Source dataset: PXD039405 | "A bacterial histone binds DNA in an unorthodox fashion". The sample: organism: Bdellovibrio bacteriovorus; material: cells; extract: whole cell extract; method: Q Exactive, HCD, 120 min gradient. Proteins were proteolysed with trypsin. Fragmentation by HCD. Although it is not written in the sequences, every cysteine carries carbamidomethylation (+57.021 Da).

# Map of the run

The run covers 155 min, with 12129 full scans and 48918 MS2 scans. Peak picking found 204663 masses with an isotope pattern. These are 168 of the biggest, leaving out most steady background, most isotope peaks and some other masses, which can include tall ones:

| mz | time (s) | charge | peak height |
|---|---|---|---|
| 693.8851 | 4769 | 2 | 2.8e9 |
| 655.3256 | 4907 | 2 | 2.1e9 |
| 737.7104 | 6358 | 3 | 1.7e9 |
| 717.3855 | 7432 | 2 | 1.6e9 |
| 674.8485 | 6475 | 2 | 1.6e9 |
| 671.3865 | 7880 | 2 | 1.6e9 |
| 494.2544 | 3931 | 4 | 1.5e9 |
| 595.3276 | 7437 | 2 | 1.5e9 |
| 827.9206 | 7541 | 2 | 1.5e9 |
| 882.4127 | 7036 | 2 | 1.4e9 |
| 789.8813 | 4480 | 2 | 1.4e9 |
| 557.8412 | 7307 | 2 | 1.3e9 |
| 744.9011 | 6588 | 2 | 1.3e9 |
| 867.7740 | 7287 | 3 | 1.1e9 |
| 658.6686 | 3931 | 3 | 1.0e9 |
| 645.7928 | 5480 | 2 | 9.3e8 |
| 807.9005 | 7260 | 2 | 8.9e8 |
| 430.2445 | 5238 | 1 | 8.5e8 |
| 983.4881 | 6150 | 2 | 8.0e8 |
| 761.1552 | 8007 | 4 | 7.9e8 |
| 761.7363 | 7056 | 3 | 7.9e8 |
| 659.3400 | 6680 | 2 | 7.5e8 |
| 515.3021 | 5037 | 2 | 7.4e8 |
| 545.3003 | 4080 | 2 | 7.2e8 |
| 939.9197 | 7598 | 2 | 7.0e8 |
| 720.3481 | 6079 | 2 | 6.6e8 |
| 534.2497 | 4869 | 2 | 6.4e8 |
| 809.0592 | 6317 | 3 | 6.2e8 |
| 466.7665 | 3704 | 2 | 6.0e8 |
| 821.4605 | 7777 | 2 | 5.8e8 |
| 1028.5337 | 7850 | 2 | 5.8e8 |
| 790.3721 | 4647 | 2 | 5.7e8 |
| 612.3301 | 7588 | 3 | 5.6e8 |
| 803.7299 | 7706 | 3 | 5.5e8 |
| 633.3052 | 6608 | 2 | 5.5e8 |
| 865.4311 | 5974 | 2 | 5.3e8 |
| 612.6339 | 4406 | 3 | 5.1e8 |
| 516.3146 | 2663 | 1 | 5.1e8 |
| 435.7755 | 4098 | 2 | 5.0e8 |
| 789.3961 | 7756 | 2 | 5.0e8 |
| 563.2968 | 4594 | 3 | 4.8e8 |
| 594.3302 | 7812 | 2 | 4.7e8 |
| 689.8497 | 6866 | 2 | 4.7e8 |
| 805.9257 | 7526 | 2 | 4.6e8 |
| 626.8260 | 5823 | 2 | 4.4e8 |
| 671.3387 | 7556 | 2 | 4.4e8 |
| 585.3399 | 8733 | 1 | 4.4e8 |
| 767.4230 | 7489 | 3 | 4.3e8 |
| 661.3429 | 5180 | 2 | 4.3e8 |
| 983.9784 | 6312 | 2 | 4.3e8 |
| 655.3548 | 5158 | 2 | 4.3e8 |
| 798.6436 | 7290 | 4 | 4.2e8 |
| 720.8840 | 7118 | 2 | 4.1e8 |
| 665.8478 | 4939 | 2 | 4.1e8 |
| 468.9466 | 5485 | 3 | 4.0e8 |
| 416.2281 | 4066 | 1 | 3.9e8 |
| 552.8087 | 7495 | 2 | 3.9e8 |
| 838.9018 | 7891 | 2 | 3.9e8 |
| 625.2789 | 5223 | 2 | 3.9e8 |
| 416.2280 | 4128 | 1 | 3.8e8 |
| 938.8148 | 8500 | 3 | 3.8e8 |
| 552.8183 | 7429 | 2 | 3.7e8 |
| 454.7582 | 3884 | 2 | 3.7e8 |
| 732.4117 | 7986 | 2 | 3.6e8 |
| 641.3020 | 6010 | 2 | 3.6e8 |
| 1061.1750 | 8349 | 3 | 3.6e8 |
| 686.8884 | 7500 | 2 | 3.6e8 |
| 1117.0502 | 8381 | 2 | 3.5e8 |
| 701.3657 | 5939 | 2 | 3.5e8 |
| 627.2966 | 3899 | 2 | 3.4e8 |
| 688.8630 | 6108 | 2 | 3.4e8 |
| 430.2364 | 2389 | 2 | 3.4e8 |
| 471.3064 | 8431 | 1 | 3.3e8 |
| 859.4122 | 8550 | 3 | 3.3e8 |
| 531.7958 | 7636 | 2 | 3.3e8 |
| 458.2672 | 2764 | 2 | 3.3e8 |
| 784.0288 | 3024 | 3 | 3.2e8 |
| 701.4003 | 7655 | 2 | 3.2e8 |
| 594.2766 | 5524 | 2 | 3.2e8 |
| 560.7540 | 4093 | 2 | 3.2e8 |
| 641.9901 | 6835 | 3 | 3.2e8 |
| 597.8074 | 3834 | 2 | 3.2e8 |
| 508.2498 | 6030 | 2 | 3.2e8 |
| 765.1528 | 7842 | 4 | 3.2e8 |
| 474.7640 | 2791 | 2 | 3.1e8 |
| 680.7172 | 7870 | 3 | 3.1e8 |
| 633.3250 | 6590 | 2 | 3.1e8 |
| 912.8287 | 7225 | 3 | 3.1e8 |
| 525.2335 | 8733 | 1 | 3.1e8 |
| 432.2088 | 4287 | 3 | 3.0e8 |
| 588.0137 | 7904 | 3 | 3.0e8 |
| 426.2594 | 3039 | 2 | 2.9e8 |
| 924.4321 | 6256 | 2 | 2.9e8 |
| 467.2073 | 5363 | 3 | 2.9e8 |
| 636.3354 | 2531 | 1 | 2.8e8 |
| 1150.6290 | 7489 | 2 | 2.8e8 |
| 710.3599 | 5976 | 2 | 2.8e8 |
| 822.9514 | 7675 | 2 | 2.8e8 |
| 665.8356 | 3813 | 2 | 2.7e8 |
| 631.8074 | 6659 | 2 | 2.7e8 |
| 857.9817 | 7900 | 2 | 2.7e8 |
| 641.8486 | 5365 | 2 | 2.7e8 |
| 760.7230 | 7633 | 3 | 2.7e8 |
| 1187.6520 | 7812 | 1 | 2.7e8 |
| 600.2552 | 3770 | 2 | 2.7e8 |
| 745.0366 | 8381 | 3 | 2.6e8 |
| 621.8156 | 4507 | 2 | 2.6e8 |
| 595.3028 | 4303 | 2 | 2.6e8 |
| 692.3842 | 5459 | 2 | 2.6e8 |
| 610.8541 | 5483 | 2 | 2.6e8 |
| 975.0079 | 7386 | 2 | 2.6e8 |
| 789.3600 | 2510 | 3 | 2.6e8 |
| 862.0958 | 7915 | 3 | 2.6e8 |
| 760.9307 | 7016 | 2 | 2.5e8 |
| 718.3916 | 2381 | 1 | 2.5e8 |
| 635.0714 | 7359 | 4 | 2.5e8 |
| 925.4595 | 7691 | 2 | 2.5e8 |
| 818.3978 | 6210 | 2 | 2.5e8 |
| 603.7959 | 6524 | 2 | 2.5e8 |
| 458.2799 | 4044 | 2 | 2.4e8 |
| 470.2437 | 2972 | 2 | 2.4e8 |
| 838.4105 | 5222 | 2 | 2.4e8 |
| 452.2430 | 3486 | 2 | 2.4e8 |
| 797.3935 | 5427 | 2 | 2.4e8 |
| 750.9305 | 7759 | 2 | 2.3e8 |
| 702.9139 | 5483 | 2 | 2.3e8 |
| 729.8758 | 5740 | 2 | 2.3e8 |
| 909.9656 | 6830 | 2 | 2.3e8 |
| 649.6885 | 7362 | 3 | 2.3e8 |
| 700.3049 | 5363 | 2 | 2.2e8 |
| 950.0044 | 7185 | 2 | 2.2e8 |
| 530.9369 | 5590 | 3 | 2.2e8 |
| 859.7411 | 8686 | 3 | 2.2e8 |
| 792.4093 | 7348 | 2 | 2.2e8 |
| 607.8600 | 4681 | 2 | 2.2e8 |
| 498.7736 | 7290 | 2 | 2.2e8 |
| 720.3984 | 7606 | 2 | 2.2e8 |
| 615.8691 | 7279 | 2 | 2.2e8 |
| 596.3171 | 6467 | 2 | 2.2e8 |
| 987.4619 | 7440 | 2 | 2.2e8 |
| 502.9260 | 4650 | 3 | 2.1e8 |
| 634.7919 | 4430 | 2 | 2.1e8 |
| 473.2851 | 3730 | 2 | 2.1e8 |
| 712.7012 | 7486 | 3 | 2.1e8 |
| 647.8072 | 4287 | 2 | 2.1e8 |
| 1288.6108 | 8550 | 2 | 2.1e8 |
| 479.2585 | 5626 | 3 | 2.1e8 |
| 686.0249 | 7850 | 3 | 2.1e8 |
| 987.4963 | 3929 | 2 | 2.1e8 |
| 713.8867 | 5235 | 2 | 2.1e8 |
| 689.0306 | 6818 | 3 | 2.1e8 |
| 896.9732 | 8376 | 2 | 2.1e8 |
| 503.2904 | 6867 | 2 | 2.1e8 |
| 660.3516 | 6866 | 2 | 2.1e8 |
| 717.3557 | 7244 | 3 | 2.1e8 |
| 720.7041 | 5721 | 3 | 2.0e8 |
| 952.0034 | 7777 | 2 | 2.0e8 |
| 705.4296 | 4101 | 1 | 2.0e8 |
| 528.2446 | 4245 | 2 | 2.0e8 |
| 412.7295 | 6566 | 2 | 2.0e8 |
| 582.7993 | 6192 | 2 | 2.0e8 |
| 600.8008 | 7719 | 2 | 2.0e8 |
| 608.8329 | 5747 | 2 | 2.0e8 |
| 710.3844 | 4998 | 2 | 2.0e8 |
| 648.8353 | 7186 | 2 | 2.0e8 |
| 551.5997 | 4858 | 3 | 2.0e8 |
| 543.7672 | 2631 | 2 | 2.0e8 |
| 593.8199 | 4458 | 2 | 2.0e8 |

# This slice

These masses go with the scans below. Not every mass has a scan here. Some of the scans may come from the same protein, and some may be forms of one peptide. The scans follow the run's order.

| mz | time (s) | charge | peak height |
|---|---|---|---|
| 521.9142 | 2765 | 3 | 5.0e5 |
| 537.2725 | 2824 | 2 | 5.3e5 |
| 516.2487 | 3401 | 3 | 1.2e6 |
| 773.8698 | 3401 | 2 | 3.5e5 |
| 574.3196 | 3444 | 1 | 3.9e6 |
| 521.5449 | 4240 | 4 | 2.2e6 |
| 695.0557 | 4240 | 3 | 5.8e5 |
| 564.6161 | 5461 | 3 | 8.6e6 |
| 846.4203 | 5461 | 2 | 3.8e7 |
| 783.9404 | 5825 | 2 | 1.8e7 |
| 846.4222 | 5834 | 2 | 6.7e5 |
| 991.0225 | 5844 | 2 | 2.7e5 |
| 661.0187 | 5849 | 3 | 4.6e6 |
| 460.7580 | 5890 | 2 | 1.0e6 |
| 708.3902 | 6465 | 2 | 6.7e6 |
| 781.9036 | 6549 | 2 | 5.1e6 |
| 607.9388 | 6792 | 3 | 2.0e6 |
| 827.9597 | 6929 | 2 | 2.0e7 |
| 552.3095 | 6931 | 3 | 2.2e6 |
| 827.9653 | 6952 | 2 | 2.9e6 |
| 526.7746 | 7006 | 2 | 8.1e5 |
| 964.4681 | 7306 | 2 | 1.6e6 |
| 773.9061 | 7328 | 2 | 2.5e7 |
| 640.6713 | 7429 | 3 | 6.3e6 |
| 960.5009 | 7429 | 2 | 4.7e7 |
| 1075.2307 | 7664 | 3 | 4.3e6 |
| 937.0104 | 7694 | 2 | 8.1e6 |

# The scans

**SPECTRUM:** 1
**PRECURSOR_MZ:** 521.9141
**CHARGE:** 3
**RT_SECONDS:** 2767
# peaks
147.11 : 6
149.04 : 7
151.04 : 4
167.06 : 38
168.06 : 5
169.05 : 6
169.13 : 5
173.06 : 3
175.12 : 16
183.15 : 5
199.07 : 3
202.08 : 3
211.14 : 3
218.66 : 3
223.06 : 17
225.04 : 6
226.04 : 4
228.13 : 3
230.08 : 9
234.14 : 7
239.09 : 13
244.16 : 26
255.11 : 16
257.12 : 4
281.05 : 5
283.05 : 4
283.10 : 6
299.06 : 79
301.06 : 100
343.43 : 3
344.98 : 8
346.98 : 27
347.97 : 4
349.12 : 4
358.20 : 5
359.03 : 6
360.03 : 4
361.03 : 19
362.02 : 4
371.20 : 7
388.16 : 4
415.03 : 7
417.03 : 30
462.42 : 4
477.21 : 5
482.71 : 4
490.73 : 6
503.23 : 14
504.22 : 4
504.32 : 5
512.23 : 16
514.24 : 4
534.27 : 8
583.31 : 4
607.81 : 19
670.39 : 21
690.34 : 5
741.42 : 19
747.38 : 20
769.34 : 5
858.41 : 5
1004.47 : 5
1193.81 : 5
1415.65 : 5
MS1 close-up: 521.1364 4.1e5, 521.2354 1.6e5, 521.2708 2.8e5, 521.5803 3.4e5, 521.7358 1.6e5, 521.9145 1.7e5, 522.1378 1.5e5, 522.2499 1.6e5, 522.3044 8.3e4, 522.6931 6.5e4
Matched peaks:
ion	m/z
y1+	147.11
y2+	234.14
y3+	371.20
y4+	534.27
y6+	690.34
y7+	747.38
y9+	1004.47
y11++	607.81
b2+	202.08
b3+	349.12
y8-NH3+	858.41
Proposed sequence: NSM(ox)PLEQGGVYHSK isolated at M+1
Match probability: 90%

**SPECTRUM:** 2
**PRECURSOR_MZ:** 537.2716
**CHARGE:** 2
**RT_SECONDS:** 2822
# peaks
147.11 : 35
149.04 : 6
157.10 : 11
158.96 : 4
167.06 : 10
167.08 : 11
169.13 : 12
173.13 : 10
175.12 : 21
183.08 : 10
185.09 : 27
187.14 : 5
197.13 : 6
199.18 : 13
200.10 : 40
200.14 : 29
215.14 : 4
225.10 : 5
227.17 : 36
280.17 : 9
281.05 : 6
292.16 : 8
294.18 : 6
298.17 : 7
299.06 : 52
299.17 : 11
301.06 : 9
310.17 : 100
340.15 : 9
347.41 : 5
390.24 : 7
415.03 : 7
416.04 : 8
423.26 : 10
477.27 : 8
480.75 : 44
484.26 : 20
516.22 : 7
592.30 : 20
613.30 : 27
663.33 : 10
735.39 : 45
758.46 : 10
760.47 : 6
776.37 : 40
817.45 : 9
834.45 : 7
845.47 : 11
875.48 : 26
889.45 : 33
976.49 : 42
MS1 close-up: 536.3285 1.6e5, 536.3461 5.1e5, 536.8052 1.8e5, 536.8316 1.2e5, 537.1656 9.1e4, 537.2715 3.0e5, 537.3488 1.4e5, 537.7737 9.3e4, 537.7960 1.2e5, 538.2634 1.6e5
Matched peaks:
ion	m/z
y1+	175.12
y4+	484.26
y5+	613.30
y6+	776.37
y7+	889.45
y8+	976.49
b2+	185.09
b3+	298.17
b2-H2O+	167.08
b3-H2O+	280.17
a2+	157.10
Proposed sequence: PSLYEATHR
Match probability: 99%

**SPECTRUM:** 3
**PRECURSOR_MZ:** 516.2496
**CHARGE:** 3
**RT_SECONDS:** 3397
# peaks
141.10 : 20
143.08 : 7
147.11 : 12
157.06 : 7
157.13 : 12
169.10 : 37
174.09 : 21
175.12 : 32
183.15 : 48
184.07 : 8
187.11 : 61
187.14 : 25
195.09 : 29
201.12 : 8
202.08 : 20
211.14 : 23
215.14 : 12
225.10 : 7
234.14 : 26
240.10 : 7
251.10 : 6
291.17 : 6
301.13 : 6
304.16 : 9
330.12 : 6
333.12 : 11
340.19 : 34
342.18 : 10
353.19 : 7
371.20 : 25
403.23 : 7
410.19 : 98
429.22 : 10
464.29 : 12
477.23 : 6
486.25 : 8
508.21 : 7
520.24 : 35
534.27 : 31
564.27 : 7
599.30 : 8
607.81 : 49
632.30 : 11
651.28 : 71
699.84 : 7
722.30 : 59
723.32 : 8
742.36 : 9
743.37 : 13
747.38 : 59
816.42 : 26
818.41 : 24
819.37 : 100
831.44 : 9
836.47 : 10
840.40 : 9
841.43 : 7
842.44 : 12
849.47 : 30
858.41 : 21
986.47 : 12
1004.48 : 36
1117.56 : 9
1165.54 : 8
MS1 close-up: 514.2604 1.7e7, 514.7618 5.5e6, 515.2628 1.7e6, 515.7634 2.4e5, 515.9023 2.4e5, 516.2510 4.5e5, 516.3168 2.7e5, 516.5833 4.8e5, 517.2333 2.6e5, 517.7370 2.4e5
Matched peaks:
ion	m/z
y1+	147.11
y2+	234.14
y3+	371.20
y4+	534.27
y7+	747.38
y9+	1004.48
y10+	1117.56
y11++	607.81
b2+	202.08
b3+	333.12
y3-H2O+	353.19
y8-NH3+	858.41
y8-H2O++	429.22
y9-H2O+	986.47
y11-NH3++	599.30
b2-H2O+	184.07
a2+	174.09
int. PLE	340.19
int. MPL	342.18
Proposed sequence: NSMPLEQGGVYHSK
Match probability: 99%

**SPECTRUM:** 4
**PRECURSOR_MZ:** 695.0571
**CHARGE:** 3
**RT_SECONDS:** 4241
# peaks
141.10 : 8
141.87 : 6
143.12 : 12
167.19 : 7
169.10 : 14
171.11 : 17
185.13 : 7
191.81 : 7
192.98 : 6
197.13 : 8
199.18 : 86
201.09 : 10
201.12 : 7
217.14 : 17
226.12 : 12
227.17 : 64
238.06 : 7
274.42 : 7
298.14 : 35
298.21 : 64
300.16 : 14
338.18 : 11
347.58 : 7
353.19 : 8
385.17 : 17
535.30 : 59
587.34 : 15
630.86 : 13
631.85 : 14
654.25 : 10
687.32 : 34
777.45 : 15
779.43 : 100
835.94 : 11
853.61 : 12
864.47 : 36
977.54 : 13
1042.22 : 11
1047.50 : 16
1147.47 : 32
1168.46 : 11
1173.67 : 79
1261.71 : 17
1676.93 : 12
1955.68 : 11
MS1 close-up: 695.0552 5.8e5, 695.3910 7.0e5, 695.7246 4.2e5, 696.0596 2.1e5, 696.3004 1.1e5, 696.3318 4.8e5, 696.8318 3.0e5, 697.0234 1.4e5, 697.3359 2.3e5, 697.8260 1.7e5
Matched peaks:
ion	m/z
y5+	535.30
y8+	777.45
y9+	864.47
y10+	977.54
y12+	1173.67
y12++	587.34
y13++	630.86
y16++	779.43
b2+	227.17
b3+	298.21
a2+	199.18
int. PA-CO	141.10
int. AV-CO	143.12
int. PA	169.10
int. AV	171.11
int. IA	185.13
int. PV	197.13
int. AE	201.09
int. EPA	298.14
int. AVE	300.16
int. PAES	385.17
Proposed sequence: IIAVEPAESPVLSGGKPGPHK
Match probability: 90%

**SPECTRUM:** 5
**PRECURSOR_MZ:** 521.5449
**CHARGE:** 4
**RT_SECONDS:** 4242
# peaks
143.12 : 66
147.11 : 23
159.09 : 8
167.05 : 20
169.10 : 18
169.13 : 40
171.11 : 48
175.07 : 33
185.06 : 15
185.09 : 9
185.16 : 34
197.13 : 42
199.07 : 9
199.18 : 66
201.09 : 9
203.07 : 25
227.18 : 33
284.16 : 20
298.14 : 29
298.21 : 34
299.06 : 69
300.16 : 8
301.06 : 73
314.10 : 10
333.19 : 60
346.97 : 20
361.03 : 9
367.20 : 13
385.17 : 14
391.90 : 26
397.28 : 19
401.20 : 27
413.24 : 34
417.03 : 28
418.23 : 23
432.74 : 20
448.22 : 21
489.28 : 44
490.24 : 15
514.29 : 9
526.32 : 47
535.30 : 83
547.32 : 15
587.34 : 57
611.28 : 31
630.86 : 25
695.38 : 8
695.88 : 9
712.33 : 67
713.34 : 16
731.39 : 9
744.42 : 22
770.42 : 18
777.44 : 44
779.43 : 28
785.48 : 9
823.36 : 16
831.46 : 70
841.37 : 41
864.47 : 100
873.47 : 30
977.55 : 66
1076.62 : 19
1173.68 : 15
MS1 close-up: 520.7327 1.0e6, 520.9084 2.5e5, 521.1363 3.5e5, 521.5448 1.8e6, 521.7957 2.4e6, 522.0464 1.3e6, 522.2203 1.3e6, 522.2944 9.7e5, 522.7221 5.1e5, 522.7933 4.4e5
The same neutral mass as scan 4, in a different charge state and at about the same time. The peaks in common include that scan's y5+, y8+, y9+, y10+, y12+, y12++, y13++ and y16++.
Matched peaks:
ion	m/z
y1+	147.11
y5+	535.30
y8+	777.44
y9+	864.47
y9++	432.74
y10+	977.55
y10++	489.28
y11+	1076.62
y12+	1173.68
y12++	587.34
y12+++	391.90
y13++	630.86
y14++	695.38
y16++	779.43
b2+	227.18
b3+	298.21
b4+	397.28
b5+	526.32
y16-H2O++	770.42
a2+	199.18
int. SPV	284.16
int. EPA	298.14
int. AVE	300.16
int. PAES	385.17
int. IAVE	413.24
y14++ isotope	695.88
Proposed sequence: IIAVEPAESPVLSGGKPGPHK
Match probability: 99%

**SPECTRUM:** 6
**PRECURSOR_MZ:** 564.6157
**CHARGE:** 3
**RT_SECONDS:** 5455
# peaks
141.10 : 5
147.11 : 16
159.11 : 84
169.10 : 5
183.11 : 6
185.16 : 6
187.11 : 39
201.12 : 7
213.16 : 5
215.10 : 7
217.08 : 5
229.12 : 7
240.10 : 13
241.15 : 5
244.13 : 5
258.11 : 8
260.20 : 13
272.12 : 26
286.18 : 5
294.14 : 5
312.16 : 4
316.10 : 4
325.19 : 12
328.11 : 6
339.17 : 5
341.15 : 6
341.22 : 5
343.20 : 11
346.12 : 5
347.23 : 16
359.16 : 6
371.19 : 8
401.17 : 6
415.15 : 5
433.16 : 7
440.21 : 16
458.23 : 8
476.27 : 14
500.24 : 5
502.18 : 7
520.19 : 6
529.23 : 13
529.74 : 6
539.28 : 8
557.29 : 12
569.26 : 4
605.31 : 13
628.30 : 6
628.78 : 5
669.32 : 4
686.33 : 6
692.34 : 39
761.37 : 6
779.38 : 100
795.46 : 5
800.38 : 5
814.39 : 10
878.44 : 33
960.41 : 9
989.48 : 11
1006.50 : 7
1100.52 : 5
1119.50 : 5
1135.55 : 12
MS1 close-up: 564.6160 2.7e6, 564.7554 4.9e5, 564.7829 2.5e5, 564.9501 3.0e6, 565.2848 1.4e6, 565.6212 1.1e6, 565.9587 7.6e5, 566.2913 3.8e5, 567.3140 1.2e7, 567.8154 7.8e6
Matched peaks:
ion	m/z
y1+	147.11
y2+	260.20
y3+	347.23
y4+	476.27
y5+	605.31
y6+	692.34
y7+	779.38
y8+	878.44
y9+	1006.50
y10+	1135.55
b2+	187.11
b3+	286.18
b5+	458.23
b6+	557.29
b7+	686.33
b8+	814.39
y7-H2O+	761.37
y9-NH3+	989.48
b2-H2O+	169.10
b5-H2O+	440.21
a2+	159.11
int. SI-H2O	183.11
int. SI	201.12
int. VD	215.10
int. SE	217.08
int. VE	229.12
int. VDG	272.12
int. SEE-H2O	328.11
int. SEE	346.12
int. VVDG	371.19
int. DGVE	401.17
int. SSEE	433.16
Proposed sequence: SVVDGVEQVSSEESIK
Match probability: 99%

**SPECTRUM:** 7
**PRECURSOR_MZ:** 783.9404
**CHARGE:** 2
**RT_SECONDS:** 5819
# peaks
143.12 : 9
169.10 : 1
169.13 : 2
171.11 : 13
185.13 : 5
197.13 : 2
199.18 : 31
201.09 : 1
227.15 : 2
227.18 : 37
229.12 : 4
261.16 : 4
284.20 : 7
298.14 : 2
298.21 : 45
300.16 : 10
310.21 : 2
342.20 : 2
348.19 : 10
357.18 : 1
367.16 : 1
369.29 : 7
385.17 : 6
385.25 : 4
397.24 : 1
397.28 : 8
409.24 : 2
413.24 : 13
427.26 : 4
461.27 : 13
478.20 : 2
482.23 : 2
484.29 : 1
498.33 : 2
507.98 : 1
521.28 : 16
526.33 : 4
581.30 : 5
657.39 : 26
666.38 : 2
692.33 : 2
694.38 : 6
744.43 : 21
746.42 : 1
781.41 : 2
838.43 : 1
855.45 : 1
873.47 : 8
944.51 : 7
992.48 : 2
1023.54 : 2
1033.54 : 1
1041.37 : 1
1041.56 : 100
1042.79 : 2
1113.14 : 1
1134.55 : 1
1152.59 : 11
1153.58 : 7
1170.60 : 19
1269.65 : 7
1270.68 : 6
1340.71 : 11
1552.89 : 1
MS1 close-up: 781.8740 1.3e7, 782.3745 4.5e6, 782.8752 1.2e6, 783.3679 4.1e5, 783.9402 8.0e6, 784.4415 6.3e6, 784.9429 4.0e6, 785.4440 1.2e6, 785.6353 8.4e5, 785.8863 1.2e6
Against scan 4, this peptide measures about 516.28 Da lighter. Recurring here: scan 4's b2+ and b3+. Shifted by that mass, divided by the ion's charge: that scan's y8+ to 261.16 (y3+ here), y9+ to 348.19 (y4+ here), y10+ to 461.27 (y5+ here), y12+ to 657.39 (y7+ here), y16++ to 521.28 (y11++ here).
Matched peaks:
ion	m/z
y3+	261.16
y4+	348.19
y5+	461.27
y7+	657.39
y8+	744.43
y9+	873.47
y10+	944.51
y11+	1041.56
y11++	521.28
y12+	1170.60
y14+	1340.71
b2+	227.18
b3+	298.21
b4+	397.28
b5+	526.33
y9-H2O+	855.45
y11-H2O+	1023.54
y12-H2O+	1152.59
y12-NH3+	1153.58
a2+	199.18
a4+	369.29
a5+	498.33
int. AV-CO	143.12
int. PA	169.10
int. PV-CO	169.13
int. AV	171.11
int. IA	185.13
int. PV	197.13
int. AE	201.09
int. VE	229.12
int. IAV	284.20
int. EPA	298.14
int. AVE	300.16
int. PVL	310.21
int. PAES	385.17
int. IAVE	413.24
int. PAESPV	581.30
Proposed sequence: IIAVEPAESPVLSGGK
Match probability: 99%

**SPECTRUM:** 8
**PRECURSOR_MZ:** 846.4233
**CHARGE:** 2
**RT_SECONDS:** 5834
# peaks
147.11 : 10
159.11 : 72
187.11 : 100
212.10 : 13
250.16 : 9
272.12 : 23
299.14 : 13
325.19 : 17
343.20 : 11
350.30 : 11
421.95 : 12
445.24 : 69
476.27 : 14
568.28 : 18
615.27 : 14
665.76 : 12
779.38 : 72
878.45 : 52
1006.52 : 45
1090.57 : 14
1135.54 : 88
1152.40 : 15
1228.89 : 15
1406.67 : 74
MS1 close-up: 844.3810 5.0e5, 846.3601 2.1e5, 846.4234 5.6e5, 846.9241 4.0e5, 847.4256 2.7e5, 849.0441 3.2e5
The same neutral mass as scan 6, in a different charge state, but 6 min later. The peaks in common include scan 6's b2+, y1+, y4+, y7+, y8+, y9+ and y10+.
Matched peaks:
ion	m/z
y1+	147.11
y4+	476.27
y7+	779.38
y8+	878.45
y9+	1006.52
y10+	1135.54
y10++	568.28
y13+	1406.67
b2+	187.11
a2+	159.11
int. VDG	272.12
Proposed sequence: SVVDGVEQVSSEESIK
Match probability: 99%

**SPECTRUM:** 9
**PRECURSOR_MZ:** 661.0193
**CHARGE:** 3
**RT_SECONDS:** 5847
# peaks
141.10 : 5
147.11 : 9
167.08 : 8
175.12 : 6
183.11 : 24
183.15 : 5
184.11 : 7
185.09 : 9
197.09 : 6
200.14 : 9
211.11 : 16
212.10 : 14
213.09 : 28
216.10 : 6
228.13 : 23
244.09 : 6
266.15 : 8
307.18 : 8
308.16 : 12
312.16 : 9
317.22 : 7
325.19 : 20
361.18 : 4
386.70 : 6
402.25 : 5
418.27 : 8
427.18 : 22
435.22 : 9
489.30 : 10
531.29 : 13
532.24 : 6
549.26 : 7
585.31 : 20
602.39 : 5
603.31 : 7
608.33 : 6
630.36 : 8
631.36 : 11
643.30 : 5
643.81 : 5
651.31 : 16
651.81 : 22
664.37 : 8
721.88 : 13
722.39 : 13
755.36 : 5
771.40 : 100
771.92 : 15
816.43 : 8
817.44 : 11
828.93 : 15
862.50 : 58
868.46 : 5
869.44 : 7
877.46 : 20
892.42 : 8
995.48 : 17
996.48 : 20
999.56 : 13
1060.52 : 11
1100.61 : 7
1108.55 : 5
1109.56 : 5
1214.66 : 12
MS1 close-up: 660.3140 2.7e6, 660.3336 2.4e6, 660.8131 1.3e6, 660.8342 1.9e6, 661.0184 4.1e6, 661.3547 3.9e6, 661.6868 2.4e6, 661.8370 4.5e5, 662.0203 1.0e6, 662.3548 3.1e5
Matched peaks:
ion	m/z
y1+	147.11
y3+	317.22
y4+	418.27
y5+	489.30
y6+	602.39
y8+	862.50
y9+	999.56
y10+	1100.61
y11+	1214.66
y12++	664.37
y13++	721.88
y15++	828.93
y16++	877.46
y16+++	585.31
b2+	228.13
b3+	325.19
y16-H2O++	868.46
b2-NH3+	211.11
b3-H2O+	307.18
b3-NH3+	308.16
a2+	200.14
int. PDV	312.16
int. PDVD	427.18
y13++ isotope	722.39
Proposed sequence: LNPDVDINTHPYIATGLK
Match probability: 99%
Probable co-eluting peptide: QMDQWVELNR, 2+, precursor 659.81. Ions: y1+ 175.12, y3+ 402.25, y4+ 531.29, y5+ 630.36, y6+ 816.43

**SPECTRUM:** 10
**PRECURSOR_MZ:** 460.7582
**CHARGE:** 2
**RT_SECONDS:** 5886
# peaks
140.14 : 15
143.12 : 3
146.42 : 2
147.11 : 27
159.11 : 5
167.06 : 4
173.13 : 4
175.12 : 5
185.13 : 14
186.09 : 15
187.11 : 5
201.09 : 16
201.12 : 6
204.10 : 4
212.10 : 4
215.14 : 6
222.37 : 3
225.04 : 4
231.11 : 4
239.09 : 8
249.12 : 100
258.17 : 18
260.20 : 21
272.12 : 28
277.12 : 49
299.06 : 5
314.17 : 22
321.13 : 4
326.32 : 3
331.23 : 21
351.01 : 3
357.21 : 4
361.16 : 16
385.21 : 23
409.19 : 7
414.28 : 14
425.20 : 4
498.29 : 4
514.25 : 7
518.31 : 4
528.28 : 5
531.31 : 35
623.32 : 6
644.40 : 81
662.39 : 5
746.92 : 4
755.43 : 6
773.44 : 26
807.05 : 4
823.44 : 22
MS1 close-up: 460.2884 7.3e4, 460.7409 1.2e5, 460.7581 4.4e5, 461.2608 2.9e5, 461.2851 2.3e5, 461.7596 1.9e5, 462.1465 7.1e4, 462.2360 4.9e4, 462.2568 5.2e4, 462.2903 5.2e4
Matched peaks:
ion	m/z
y1+	147.11
y2+	260.20
y3+	331.23
y5+	531.31
y6+	644.40
y7+	773.44
b2+	277.12
y7-H2O+	755.43
a2+	249.12
int. LA	185.13
int. AE	201.09
int. AEA	272.12
int. ELA	314.17
int. LAEA	385.21
Proposed sequence: FELAEALK
Match probability: 99%

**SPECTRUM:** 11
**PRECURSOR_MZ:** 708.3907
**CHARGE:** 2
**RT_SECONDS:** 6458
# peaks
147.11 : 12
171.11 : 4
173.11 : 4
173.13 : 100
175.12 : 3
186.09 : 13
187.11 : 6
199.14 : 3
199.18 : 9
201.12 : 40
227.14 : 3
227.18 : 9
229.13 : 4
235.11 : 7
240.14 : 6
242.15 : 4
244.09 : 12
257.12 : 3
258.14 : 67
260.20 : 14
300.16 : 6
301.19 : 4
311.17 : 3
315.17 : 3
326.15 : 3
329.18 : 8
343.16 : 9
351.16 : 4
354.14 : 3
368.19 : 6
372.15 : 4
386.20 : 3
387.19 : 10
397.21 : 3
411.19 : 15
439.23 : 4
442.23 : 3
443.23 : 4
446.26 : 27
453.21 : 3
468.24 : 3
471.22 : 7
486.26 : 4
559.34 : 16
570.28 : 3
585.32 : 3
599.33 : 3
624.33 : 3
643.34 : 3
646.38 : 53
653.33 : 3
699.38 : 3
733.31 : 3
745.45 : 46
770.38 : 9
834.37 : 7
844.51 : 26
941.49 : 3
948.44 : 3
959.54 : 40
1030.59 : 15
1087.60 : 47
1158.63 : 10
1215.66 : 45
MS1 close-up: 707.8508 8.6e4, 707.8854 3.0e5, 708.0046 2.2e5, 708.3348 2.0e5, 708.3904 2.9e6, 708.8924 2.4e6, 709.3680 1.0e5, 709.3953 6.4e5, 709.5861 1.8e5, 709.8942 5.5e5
Matched peaks:
ion	m/z
y1+	147.11
y2+	260.20
y4+	446.26
y5+	559.34
y6+	646.38
y7+	745.45
y8+	844.51
y9+	959.54
y11+	1087.60
y12+	1158.63
y13+	1215.66
b2+	201.12
b3+	258.14
b4+	329.18
b5+	386.20
y13-H2O++	599.33
b3-H2O+	240.14
b4-H2O+	311.17
b5-H2O+	368.19
b6-H2O+	439.23
b8-H2O+	653.33
a2+	173.13
a4+	301.19
prec-H2O++	699.38
int. LG	171.11
int. GAG	186.09
int. VS	187.11
int. VV	199.14
int. LGA	242.15
int. GAD	244.09
int. GAGA	257.12
int. LGE	300.16
int. GADV	343.16
int. SLGE	387.19
Proposed sequence: SLGAGADVVSLGEIK
Match probability: 99%

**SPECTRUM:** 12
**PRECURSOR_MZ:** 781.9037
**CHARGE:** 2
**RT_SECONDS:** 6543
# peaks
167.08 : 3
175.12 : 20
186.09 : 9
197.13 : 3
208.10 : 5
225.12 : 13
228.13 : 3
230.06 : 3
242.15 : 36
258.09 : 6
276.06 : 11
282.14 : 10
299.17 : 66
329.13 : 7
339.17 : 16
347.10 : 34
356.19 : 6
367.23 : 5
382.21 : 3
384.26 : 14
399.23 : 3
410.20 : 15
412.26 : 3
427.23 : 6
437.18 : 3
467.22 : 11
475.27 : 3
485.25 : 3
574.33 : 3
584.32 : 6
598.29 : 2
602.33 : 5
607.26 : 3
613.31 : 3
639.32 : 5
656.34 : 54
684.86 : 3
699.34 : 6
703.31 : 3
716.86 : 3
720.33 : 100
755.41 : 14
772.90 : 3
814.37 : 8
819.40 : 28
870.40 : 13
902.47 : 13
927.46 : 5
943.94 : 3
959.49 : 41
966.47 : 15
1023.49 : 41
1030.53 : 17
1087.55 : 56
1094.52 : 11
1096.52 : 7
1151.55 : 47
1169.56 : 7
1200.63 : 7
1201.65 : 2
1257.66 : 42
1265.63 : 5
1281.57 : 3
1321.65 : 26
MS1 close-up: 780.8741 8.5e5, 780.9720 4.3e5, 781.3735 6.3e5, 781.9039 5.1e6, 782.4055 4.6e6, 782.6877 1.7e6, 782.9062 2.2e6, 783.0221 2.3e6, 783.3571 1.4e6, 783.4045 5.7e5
Matched peaks:
ion	m/z
y1+	175.12
y3+	437.18
y6+	720.33
y7+	819.40
y7++	410.20
y8+	966.47
y9+	1023.49
y10+	1094.52
y11+	1151.55
y13+	1321.65
b2+	242.15
b3+	299.17
b4+	412.26
y6-CH4SO+	656.34
y6-NH3+	703.31
y7-CH4SO+	755.41
y8-CH4SO+	902.47
y9-CH4SO+	959.49
y10-CH4SO+	1030.53
y11-CH4SO+	1087.55
y13-CH4SO+	1257.66
b2-NH3+	225.12
b3-NH3+	282.14
a4+	384.26
prec-H2O++	772.90
int. QG	186.09
int. VP	197.13
int. GLG	228.13
int. QGLG	356.19
Proposed sequence: IQGLGAGFVPSVM(ox)DR
Match probability: 99%
Probable co-eluting peptide: CDALFPCALENQIDTHNAEK, 3+, precursor 782.69. Ions: b2+ 276.06, b3+ 347.10, y5+ 598.29, y6+ 699.34, y7+ 814.37, y10+ 1169.56

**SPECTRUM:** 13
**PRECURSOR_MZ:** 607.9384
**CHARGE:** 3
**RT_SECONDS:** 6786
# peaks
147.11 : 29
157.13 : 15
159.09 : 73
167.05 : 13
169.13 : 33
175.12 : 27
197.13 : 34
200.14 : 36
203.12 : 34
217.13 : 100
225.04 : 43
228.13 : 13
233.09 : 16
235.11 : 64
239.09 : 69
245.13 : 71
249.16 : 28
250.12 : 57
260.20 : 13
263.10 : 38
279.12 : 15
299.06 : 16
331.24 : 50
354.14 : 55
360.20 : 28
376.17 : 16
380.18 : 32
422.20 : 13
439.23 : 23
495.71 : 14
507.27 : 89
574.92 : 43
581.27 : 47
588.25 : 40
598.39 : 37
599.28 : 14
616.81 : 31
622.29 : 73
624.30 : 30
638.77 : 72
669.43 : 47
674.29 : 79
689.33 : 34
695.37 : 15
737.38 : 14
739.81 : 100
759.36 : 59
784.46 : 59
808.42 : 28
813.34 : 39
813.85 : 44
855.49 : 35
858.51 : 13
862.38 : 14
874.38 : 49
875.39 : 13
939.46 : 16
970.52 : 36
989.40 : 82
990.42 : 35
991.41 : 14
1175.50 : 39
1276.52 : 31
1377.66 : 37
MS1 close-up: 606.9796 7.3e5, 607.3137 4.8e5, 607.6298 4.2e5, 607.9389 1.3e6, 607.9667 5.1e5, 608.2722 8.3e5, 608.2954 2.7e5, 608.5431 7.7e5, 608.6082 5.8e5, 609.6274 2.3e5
Matched peaks:
ion	m/z
y1+	175.12
y3+	360.20
y4+	507.27
y5+	622.29
y6+	759.36
y6++	380.18
y7+	874.38
y8+	989.40
y9+	1175.50
y9++	588.25
y10+	1276.52
y10++	638.77
y11++	674.29
y12++	739.81
y13++	813.34
y14+++	574.92
b2+	197.13
a2+	169.13
int. PFM	376.17
Imm-W	159.09
y13++ isotope	813.85
Proposed sequence: VPFMATWDDHDFGQR
Match probability: 99%

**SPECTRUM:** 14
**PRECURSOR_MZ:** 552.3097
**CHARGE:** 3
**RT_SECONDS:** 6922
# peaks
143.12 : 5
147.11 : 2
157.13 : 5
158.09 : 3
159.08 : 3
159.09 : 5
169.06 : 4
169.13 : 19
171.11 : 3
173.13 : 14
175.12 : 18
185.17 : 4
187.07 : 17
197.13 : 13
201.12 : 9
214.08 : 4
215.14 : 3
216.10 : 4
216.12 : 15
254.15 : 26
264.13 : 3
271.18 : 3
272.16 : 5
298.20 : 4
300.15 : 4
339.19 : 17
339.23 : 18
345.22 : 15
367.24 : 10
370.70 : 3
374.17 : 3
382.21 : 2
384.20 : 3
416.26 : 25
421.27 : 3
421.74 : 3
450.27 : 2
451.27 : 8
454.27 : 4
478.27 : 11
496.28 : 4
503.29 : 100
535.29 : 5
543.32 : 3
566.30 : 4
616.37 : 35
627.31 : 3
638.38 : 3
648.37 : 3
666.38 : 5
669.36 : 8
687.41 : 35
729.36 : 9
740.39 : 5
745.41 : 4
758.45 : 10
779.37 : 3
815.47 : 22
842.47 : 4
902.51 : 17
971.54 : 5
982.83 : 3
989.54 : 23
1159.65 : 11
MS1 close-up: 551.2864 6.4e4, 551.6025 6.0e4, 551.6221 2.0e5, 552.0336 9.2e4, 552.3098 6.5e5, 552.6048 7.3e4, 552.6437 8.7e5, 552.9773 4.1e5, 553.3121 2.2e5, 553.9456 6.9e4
Matched peaks:
ion	m/z
y1+	175.12
y3+	345.22
y4+	416.26
y5+	503.29
y6+	616.37
y7+	687.41
y8+	758.45
y9+	815.47
y10+	902.51
y11+	989.54
y13+	1159.65
b2+	187.07
b3+	300.15
b5+	496.28
b7+	666.38
y1-NH3+	158.09
y2-NH3+	271.18
y11-H2O+	971.54
b2-H2O+	169.06
b5-H2O+	478.27
b6-H2O+	535.29
b7-H2O+	648.37
a2+	159.08
a3+	272.16
int. GI-CO	143.12
int. PV-CO	169.13
int. GI	171.11
int. IS-CO	173.13
int. PV	197.13
int. IS	201.12
int. SGA	216.10
int. PVG	254.15
int. GIPV	367.24
int. PVGIS	454.27
Proposed sequence: EGIPVGISSGAAISAGLR
Match probability: 99%

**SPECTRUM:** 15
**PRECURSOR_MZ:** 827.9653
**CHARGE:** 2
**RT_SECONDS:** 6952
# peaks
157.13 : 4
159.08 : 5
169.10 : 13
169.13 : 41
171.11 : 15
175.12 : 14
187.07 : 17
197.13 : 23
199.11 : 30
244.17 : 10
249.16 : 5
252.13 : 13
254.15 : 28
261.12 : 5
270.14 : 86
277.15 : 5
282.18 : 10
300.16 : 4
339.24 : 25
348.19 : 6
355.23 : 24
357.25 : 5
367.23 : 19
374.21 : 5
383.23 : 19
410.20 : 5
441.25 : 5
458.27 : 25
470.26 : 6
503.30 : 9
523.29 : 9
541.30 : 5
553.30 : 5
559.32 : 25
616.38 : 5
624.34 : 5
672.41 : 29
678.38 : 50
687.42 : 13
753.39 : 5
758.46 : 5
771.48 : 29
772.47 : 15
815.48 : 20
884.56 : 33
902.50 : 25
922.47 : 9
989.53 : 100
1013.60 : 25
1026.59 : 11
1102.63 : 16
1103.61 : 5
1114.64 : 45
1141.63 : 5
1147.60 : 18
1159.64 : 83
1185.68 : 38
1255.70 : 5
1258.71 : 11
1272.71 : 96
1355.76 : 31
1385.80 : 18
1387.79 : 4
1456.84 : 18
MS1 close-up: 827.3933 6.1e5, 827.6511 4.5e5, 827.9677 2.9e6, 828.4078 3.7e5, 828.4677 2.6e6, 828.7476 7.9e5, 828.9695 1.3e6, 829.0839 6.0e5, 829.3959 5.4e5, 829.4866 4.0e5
The same neutral mass and time as scan 14, whose y5+, y6+, y7+, y8+, y9+, y10+, y11+ and y13+ recur. So it is probably the same peptide, although on its own this scan gives no match.
Matched peaks: no ion series assigned
Proposed sequence: none found

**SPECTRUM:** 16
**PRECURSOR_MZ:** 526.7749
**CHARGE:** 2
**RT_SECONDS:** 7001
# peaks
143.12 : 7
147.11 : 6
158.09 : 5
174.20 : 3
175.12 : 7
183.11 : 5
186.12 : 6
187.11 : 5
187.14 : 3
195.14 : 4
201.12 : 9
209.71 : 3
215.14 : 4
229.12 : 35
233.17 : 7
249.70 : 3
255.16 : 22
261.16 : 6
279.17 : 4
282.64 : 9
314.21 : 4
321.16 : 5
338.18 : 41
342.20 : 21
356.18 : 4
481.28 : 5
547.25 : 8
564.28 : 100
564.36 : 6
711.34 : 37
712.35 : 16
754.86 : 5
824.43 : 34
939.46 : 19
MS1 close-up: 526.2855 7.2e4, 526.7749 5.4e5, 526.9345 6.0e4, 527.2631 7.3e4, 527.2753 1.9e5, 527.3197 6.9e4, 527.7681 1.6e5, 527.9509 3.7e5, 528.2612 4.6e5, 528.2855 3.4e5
Matched peaks:
ion	m/z
y1+	175.12
y2+	338.18
y4+	564.28
y4++	282.64
y5+	711.34
y5++	356.18
y6+	824.43
y7+	939.46
b2+	229.12
b3+	342.20
y1-NH3+	158.09
y2-NH3+	321.16
y4-NH3+	547.25
a2+	201.12
a3+	314.21
int. LF-CO	233.17
int. LF	261.16
Proposed sequence: LDLFPEYR
Match probability: 99%

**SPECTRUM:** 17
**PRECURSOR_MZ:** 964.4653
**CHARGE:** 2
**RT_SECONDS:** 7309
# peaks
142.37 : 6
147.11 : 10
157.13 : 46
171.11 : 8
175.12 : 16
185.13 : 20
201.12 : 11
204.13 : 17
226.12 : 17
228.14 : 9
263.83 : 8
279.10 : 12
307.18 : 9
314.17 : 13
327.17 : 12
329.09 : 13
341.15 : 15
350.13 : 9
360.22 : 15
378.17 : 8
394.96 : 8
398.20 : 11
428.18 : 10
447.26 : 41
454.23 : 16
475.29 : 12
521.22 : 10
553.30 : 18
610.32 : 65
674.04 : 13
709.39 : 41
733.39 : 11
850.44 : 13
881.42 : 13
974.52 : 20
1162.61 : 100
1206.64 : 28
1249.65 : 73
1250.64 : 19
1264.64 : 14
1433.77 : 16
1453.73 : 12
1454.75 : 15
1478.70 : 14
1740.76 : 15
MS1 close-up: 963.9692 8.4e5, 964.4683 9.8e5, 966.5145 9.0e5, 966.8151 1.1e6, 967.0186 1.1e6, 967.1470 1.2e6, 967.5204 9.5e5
Matched peaks:
ion	m/z
y1+	147.11
y2+	204.13
y4+	360.22
y5+	447.26
y6+	610.32
y7+	709.39
y11+	1162.61
y12+	1249.65
y14+	1453.73
b2+	185.13
b3+	314.17
a2+	157.13
int. PQ	226.12
int. PQD	341.15
int. SPQD	428.18
int. PQDI	454.23
int. PQDIV	553.30
Proposed sequence: ALECGFSPQDIVYSGVGK isolated at M+1
Match probability: 99%

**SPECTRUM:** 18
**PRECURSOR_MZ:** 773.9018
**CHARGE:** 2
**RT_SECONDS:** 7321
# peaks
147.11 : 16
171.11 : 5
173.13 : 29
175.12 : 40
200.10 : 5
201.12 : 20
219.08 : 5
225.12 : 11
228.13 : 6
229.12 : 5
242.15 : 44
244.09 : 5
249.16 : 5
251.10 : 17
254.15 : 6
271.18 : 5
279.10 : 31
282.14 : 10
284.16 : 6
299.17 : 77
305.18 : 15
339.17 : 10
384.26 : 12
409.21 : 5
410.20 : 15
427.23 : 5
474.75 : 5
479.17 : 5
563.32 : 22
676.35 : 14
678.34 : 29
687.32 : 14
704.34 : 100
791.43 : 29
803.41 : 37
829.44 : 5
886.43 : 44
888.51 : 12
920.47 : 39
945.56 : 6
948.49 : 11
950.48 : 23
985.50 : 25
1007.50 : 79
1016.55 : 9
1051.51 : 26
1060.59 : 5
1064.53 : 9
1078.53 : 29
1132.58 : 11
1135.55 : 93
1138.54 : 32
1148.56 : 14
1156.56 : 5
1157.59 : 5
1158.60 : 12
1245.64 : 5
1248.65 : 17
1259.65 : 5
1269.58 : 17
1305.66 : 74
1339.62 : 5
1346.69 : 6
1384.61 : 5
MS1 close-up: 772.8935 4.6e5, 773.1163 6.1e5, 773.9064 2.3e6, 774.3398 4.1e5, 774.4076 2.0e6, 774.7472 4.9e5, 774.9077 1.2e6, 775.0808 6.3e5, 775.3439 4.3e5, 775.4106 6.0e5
Compared with scan 12, the neutral mass is about 16.00 Da lighter. Recurring here: that scan's b2+, b3+ and y1+. Moved by the same mass: scan 12's y6+ to 704.34, y7+ to 803.41, y8+ to 950.48, y9+ to 1007.50, y10+ to 1078.53.
Matched peaks:
ion	m/z
y1+	175.12
y6+	704.34
y7+	803.41
y8+	950.48
y9+	1007.50
y10+	1078.53
y11+	1135.55
y12+	1248.65
y13+	1305.66
b2+	242.15
b3+	299.17
y6-NH3+	687.32
b2-NH3+	225.12
b3-NH3+	282.14
a3+	271.18
int. GL	171.11
int. GLG	228.13
int. VPS	284.16
Proposed sequence: IQGLGAGFVPSVMDR
Match probability: 90%
Probable co-eluting peptide: RLSTPDTDVYLDGTSLEVIVK, 3+, precursor 774.41. Ions: y1+ 147.11, b8+ 886.43, y9+ 945.56, b9+ 985.50, y10+ 1060.59, b10+ 1148.56

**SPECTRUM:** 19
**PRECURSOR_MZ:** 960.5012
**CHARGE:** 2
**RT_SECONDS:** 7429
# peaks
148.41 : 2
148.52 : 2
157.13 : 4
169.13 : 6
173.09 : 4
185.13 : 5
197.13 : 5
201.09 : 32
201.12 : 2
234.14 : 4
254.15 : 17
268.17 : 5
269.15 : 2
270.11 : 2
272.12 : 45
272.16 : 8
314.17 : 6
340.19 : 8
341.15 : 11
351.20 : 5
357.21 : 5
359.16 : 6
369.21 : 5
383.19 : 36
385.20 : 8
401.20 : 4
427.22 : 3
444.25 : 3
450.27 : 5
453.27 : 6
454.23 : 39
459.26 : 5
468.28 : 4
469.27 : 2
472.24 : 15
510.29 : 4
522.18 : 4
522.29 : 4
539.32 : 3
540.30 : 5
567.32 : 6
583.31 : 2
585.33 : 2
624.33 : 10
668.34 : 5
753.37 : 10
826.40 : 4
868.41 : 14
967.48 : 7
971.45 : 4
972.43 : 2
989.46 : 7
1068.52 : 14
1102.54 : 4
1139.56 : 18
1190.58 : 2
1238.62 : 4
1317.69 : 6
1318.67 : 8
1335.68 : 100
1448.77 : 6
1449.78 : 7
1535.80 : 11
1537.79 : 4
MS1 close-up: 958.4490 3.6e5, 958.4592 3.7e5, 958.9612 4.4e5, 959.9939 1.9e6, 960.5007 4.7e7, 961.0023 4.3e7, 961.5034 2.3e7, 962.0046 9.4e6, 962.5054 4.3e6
Matched peaks:
ion	m/z
y2+	234.14
y4+	510.29
y5+	624.33
y6+	753.37
y7+	868.41
y8+	967.48
y9+	1068.52
y10+	1139.56
y11+	1238.62
y12+	1335.68
y12++	668.34
y13+	1448.77
y14+	1535.80
b2+	201.09
b3+	272.12
b4+	385.20
b5+	472.24
b6+	585.33
y12-H2O+	1317.69
y12-NH3+	1318.67
b5-H2O+	454.23
b6-H2O+	567.32
a2+	173.09
a4+	357.21
a5+	444.25
int. AL-CO	157.13
int. PV-CO	169.13
int. AL	185.13
int. PV	197.13
int. LS	201.12
int. ALS-H2O	254.15
int. PVA	268.17
int. ALS	272.16
int. EAL	314.17
int. PVAT	369.21
int. EALS	401.20
int. PVATV	468.28
int. DENY	522.18
y13+ isotope	1449.78
Proposed sequence: AEALSLPVATVDENYLSK
Match probability: 99%

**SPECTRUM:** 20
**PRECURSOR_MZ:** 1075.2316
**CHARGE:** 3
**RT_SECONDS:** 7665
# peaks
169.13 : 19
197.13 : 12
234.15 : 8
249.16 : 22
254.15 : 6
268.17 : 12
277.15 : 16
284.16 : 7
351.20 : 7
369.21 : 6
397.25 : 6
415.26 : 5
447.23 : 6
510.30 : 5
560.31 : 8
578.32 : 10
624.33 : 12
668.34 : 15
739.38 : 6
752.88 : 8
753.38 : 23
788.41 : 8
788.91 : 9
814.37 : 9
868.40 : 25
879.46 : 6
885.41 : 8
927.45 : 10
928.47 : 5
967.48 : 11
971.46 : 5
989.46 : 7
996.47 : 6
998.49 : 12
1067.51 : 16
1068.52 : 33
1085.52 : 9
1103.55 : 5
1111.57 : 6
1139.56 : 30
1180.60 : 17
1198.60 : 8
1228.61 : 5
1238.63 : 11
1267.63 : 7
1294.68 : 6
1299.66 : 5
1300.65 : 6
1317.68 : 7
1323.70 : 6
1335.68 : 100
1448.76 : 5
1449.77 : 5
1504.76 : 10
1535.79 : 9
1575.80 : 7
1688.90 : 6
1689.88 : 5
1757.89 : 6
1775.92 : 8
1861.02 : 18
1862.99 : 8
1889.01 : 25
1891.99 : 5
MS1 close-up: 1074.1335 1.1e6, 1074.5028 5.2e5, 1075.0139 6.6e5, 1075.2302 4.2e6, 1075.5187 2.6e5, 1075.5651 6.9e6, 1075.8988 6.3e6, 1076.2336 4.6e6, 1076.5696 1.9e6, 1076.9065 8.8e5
Compared with scan 19, the neutral mass is about 1303.69 Da heavier. The peaks in common include that scan's y8+, y9+, y10+, y11+, y12+, y12++, y13+ and y14+. Shifted by that mass: that scan's b2+ to 1504.76 (b13+ here), b3+ to 1575.80 (b14+ here), b4+ to 1688.90 (b15+ here), b5+ to 1775.92 (b16+ here), b6+ to 1889.01 (b17+ here).
Matched peaks:
ion	m/z
y2+	234.15
y4+	510.30
y5+	624.33
y6+	753.38
y7+	868.40
y8+	967.48
y9+	1068.52
y10+	1139.56
y11+	1238.63
y12+	1335.68
y12++	668.34
y13+	1448.76
y14+	1535.79
y24++	1323.70
b2+	277.15
b5+	578.32
b13+	1504.76
b13++	752.88
b14+	1575.80
b14++	788.41
b15+	1688.90
b16+	1775.92
b17+	1889.01
y12-H2O+	1317.68
b4-H2O+	447.23
b5-H2O+	560.31
b16-H2O+	1757.89
b16-H2O++	879.46
a2+	249.16
a17+	1861.02
int. PV-CO	169.13
int. PV	197.13
int. PVA	268.17
int. PVAT	369.21
int. SLPV	397.25
int. LSTL	415.26
b14++ isotope	788.91
y13+ isotope	1449.77
Proposed sequence: YLSTLLAEQERAEALSLPVATVDENYLSK
Match probability: 99%

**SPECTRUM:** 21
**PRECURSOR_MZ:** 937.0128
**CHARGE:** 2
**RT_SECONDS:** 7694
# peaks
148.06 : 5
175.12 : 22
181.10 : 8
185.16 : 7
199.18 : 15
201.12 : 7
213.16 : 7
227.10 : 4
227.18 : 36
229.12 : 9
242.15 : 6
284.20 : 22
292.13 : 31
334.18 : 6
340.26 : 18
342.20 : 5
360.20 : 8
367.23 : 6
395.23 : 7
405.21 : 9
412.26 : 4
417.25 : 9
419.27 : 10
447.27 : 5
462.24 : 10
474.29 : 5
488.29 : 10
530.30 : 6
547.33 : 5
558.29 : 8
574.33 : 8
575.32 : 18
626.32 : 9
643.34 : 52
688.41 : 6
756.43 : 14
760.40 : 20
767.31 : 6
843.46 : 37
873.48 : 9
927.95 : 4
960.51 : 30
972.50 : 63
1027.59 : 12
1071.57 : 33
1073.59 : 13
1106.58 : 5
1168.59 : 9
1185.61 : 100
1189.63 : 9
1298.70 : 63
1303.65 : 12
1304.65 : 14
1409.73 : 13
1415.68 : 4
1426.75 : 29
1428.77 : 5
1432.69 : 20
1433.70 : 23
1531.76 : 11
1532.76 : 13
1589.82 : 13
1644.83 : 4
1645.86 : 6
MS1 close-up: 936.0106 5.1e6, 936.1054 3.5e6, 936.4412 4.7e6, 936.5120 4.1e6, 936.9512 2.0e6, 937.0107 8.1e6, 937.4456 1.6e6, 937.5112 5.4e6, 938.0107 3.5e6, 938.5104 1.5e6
Matched peaks:
ion	m/z
y1+	175.12
y3+	417.25
y5+	643.34
y6+	756.43
y7+	843.46
y8+	972.50
y9+	1071.57
y10+	1185.61
y11+	1298.70
y12+	1426.75
y13+	1589.82
b3+	284.20
b4+	447.27
b5+	575.32
b6+	688.41
y5-NH3+	626.32
y10-NH3+	1168.59
y12-NH3+	1409.73
b5-NH3+	558.29
a4+	419.27
a5+	547.33
int. SL	201.12
int. PE	227.10
int. VE	229.12
int. QI	242.15
int. YQ	292.13
int. GIY	334.18
int. IYQ	405.21
int. GIYQ	462.24
Proposed sequence: LGIYQINVESLPELER
Match probability: 90%

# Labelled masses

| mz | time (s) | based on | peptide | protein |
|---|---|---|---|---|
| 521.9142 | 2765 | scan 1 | NSM(ox)PLEQGGVYHSK isolated at M+1 | phoD |
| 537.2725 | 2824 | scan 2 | PSLYEATHR | lysA |
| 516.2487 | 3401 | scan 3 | NSMPLEQGGVYHSK | phoD |
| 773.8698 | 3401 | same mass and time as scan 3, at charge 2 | NSMPLEQGGVYHSK | phoD |
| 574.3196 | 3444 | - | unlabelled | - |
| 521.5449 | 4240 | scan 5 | IIAVEPAESPVLSGGKPGPHK | cysteine synthase (Q6MMC6) |
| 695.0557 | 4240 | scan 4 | IIAVEPAESPVLSGGKPGPHK | cysteine synthase (Q6MMC6) |
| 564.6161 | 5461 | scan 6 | SVVDGVEQVSSEESIK | cysteine synthase (Q6MMC6) |
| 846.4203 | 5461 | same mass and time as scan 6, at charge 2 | SVVDGVEQVSSEESIK | cysteine synthase (Q6MMC6) |
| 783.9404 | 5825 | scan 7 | IIAVEPAESPVLSGGK | cysteine synthase (Q6MMC6) |
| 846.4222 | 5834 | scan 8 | SVVDGVEQVSSEESIK | cysteine synthase (Q6MMC6) |
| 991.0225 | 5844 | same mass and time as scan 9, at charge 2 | LNPDVDINTHPYIATGLK | lysA |
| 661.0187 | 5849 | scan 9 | LNPDVDINTHPYIATGLK | lysA |
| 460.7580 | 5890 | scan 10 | FELAEALK | lysA |
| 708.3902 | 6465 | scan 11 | SLGAGADVVSLGEIK | lysA |
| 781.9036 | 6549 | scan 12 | IQGLGAGFVPSVM(ox)DR | cysteine synthase (Q6MMC6) |
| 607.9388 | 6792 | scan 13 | VPFMATWDDHDFGQR | phoD |
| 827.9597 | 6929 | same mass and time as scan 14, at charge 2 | EGIPVGISSGAAISAGLR | cysteine synthase (Q6MMC6) |
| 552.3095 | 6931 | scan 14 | EGIPVGISSGAAISAGLR | cysteine synthase (Q6MMC6) |
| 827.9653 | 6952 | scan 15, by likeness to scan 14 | EGIPVGISSGAAISAGLR | cysteine synthase (Q6MMC6) |
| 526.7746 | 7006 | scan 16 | LDLFPEYR | phoD |
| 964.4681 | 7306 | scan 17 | ALECGFSPQDIVYSGVGK isolated at M+1 | lysA |
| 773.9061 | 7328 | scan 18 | IQGLGAGFVPSVMDR | cysteine synthase (Q6MMC6) |
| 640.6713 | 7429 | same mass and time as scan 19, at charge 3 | AEALSLPVATVDENYLSK | cysteine synthase (Q6MMC6) |
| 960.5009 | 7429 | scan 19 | AEALSLPVATVDENYLSK | cysteine synthase (Q6MMC6) |
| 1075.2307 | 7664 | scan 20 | YLSTLLAEQERAEALSLPVATVDENYLSK | cysteine synthase (Q6MMC6) |
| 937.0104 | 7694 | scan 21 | LGIYQINVESLPELER | lysA |

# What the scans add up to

- Scans 1, 3, 13 and 16: 3 peptides of Putative phosphodiesterase/alkaline phosphatase D (phoD, Q6MK96). These scans cover residues 100-107, 113-127 and 152-165 of its 355 residues.
- Scans 2, 9, 10, 11, 17 and 21: 6 peptides of Diaminopimelate decarboxylase (lysA, Q6MM66). These scans cover residues 70-84, 86-103, 106-129, 147-164 and 315-323 of its 391 residues.
- Scans 4, 5, 6, 7, 8, 12, 14, 18, 19 and 20: 7 peptides of cysteine synthase (Bd1710, Q6MMC6). These scans cover residues 199-250, 259-276 and 299-327 of its 329 residues.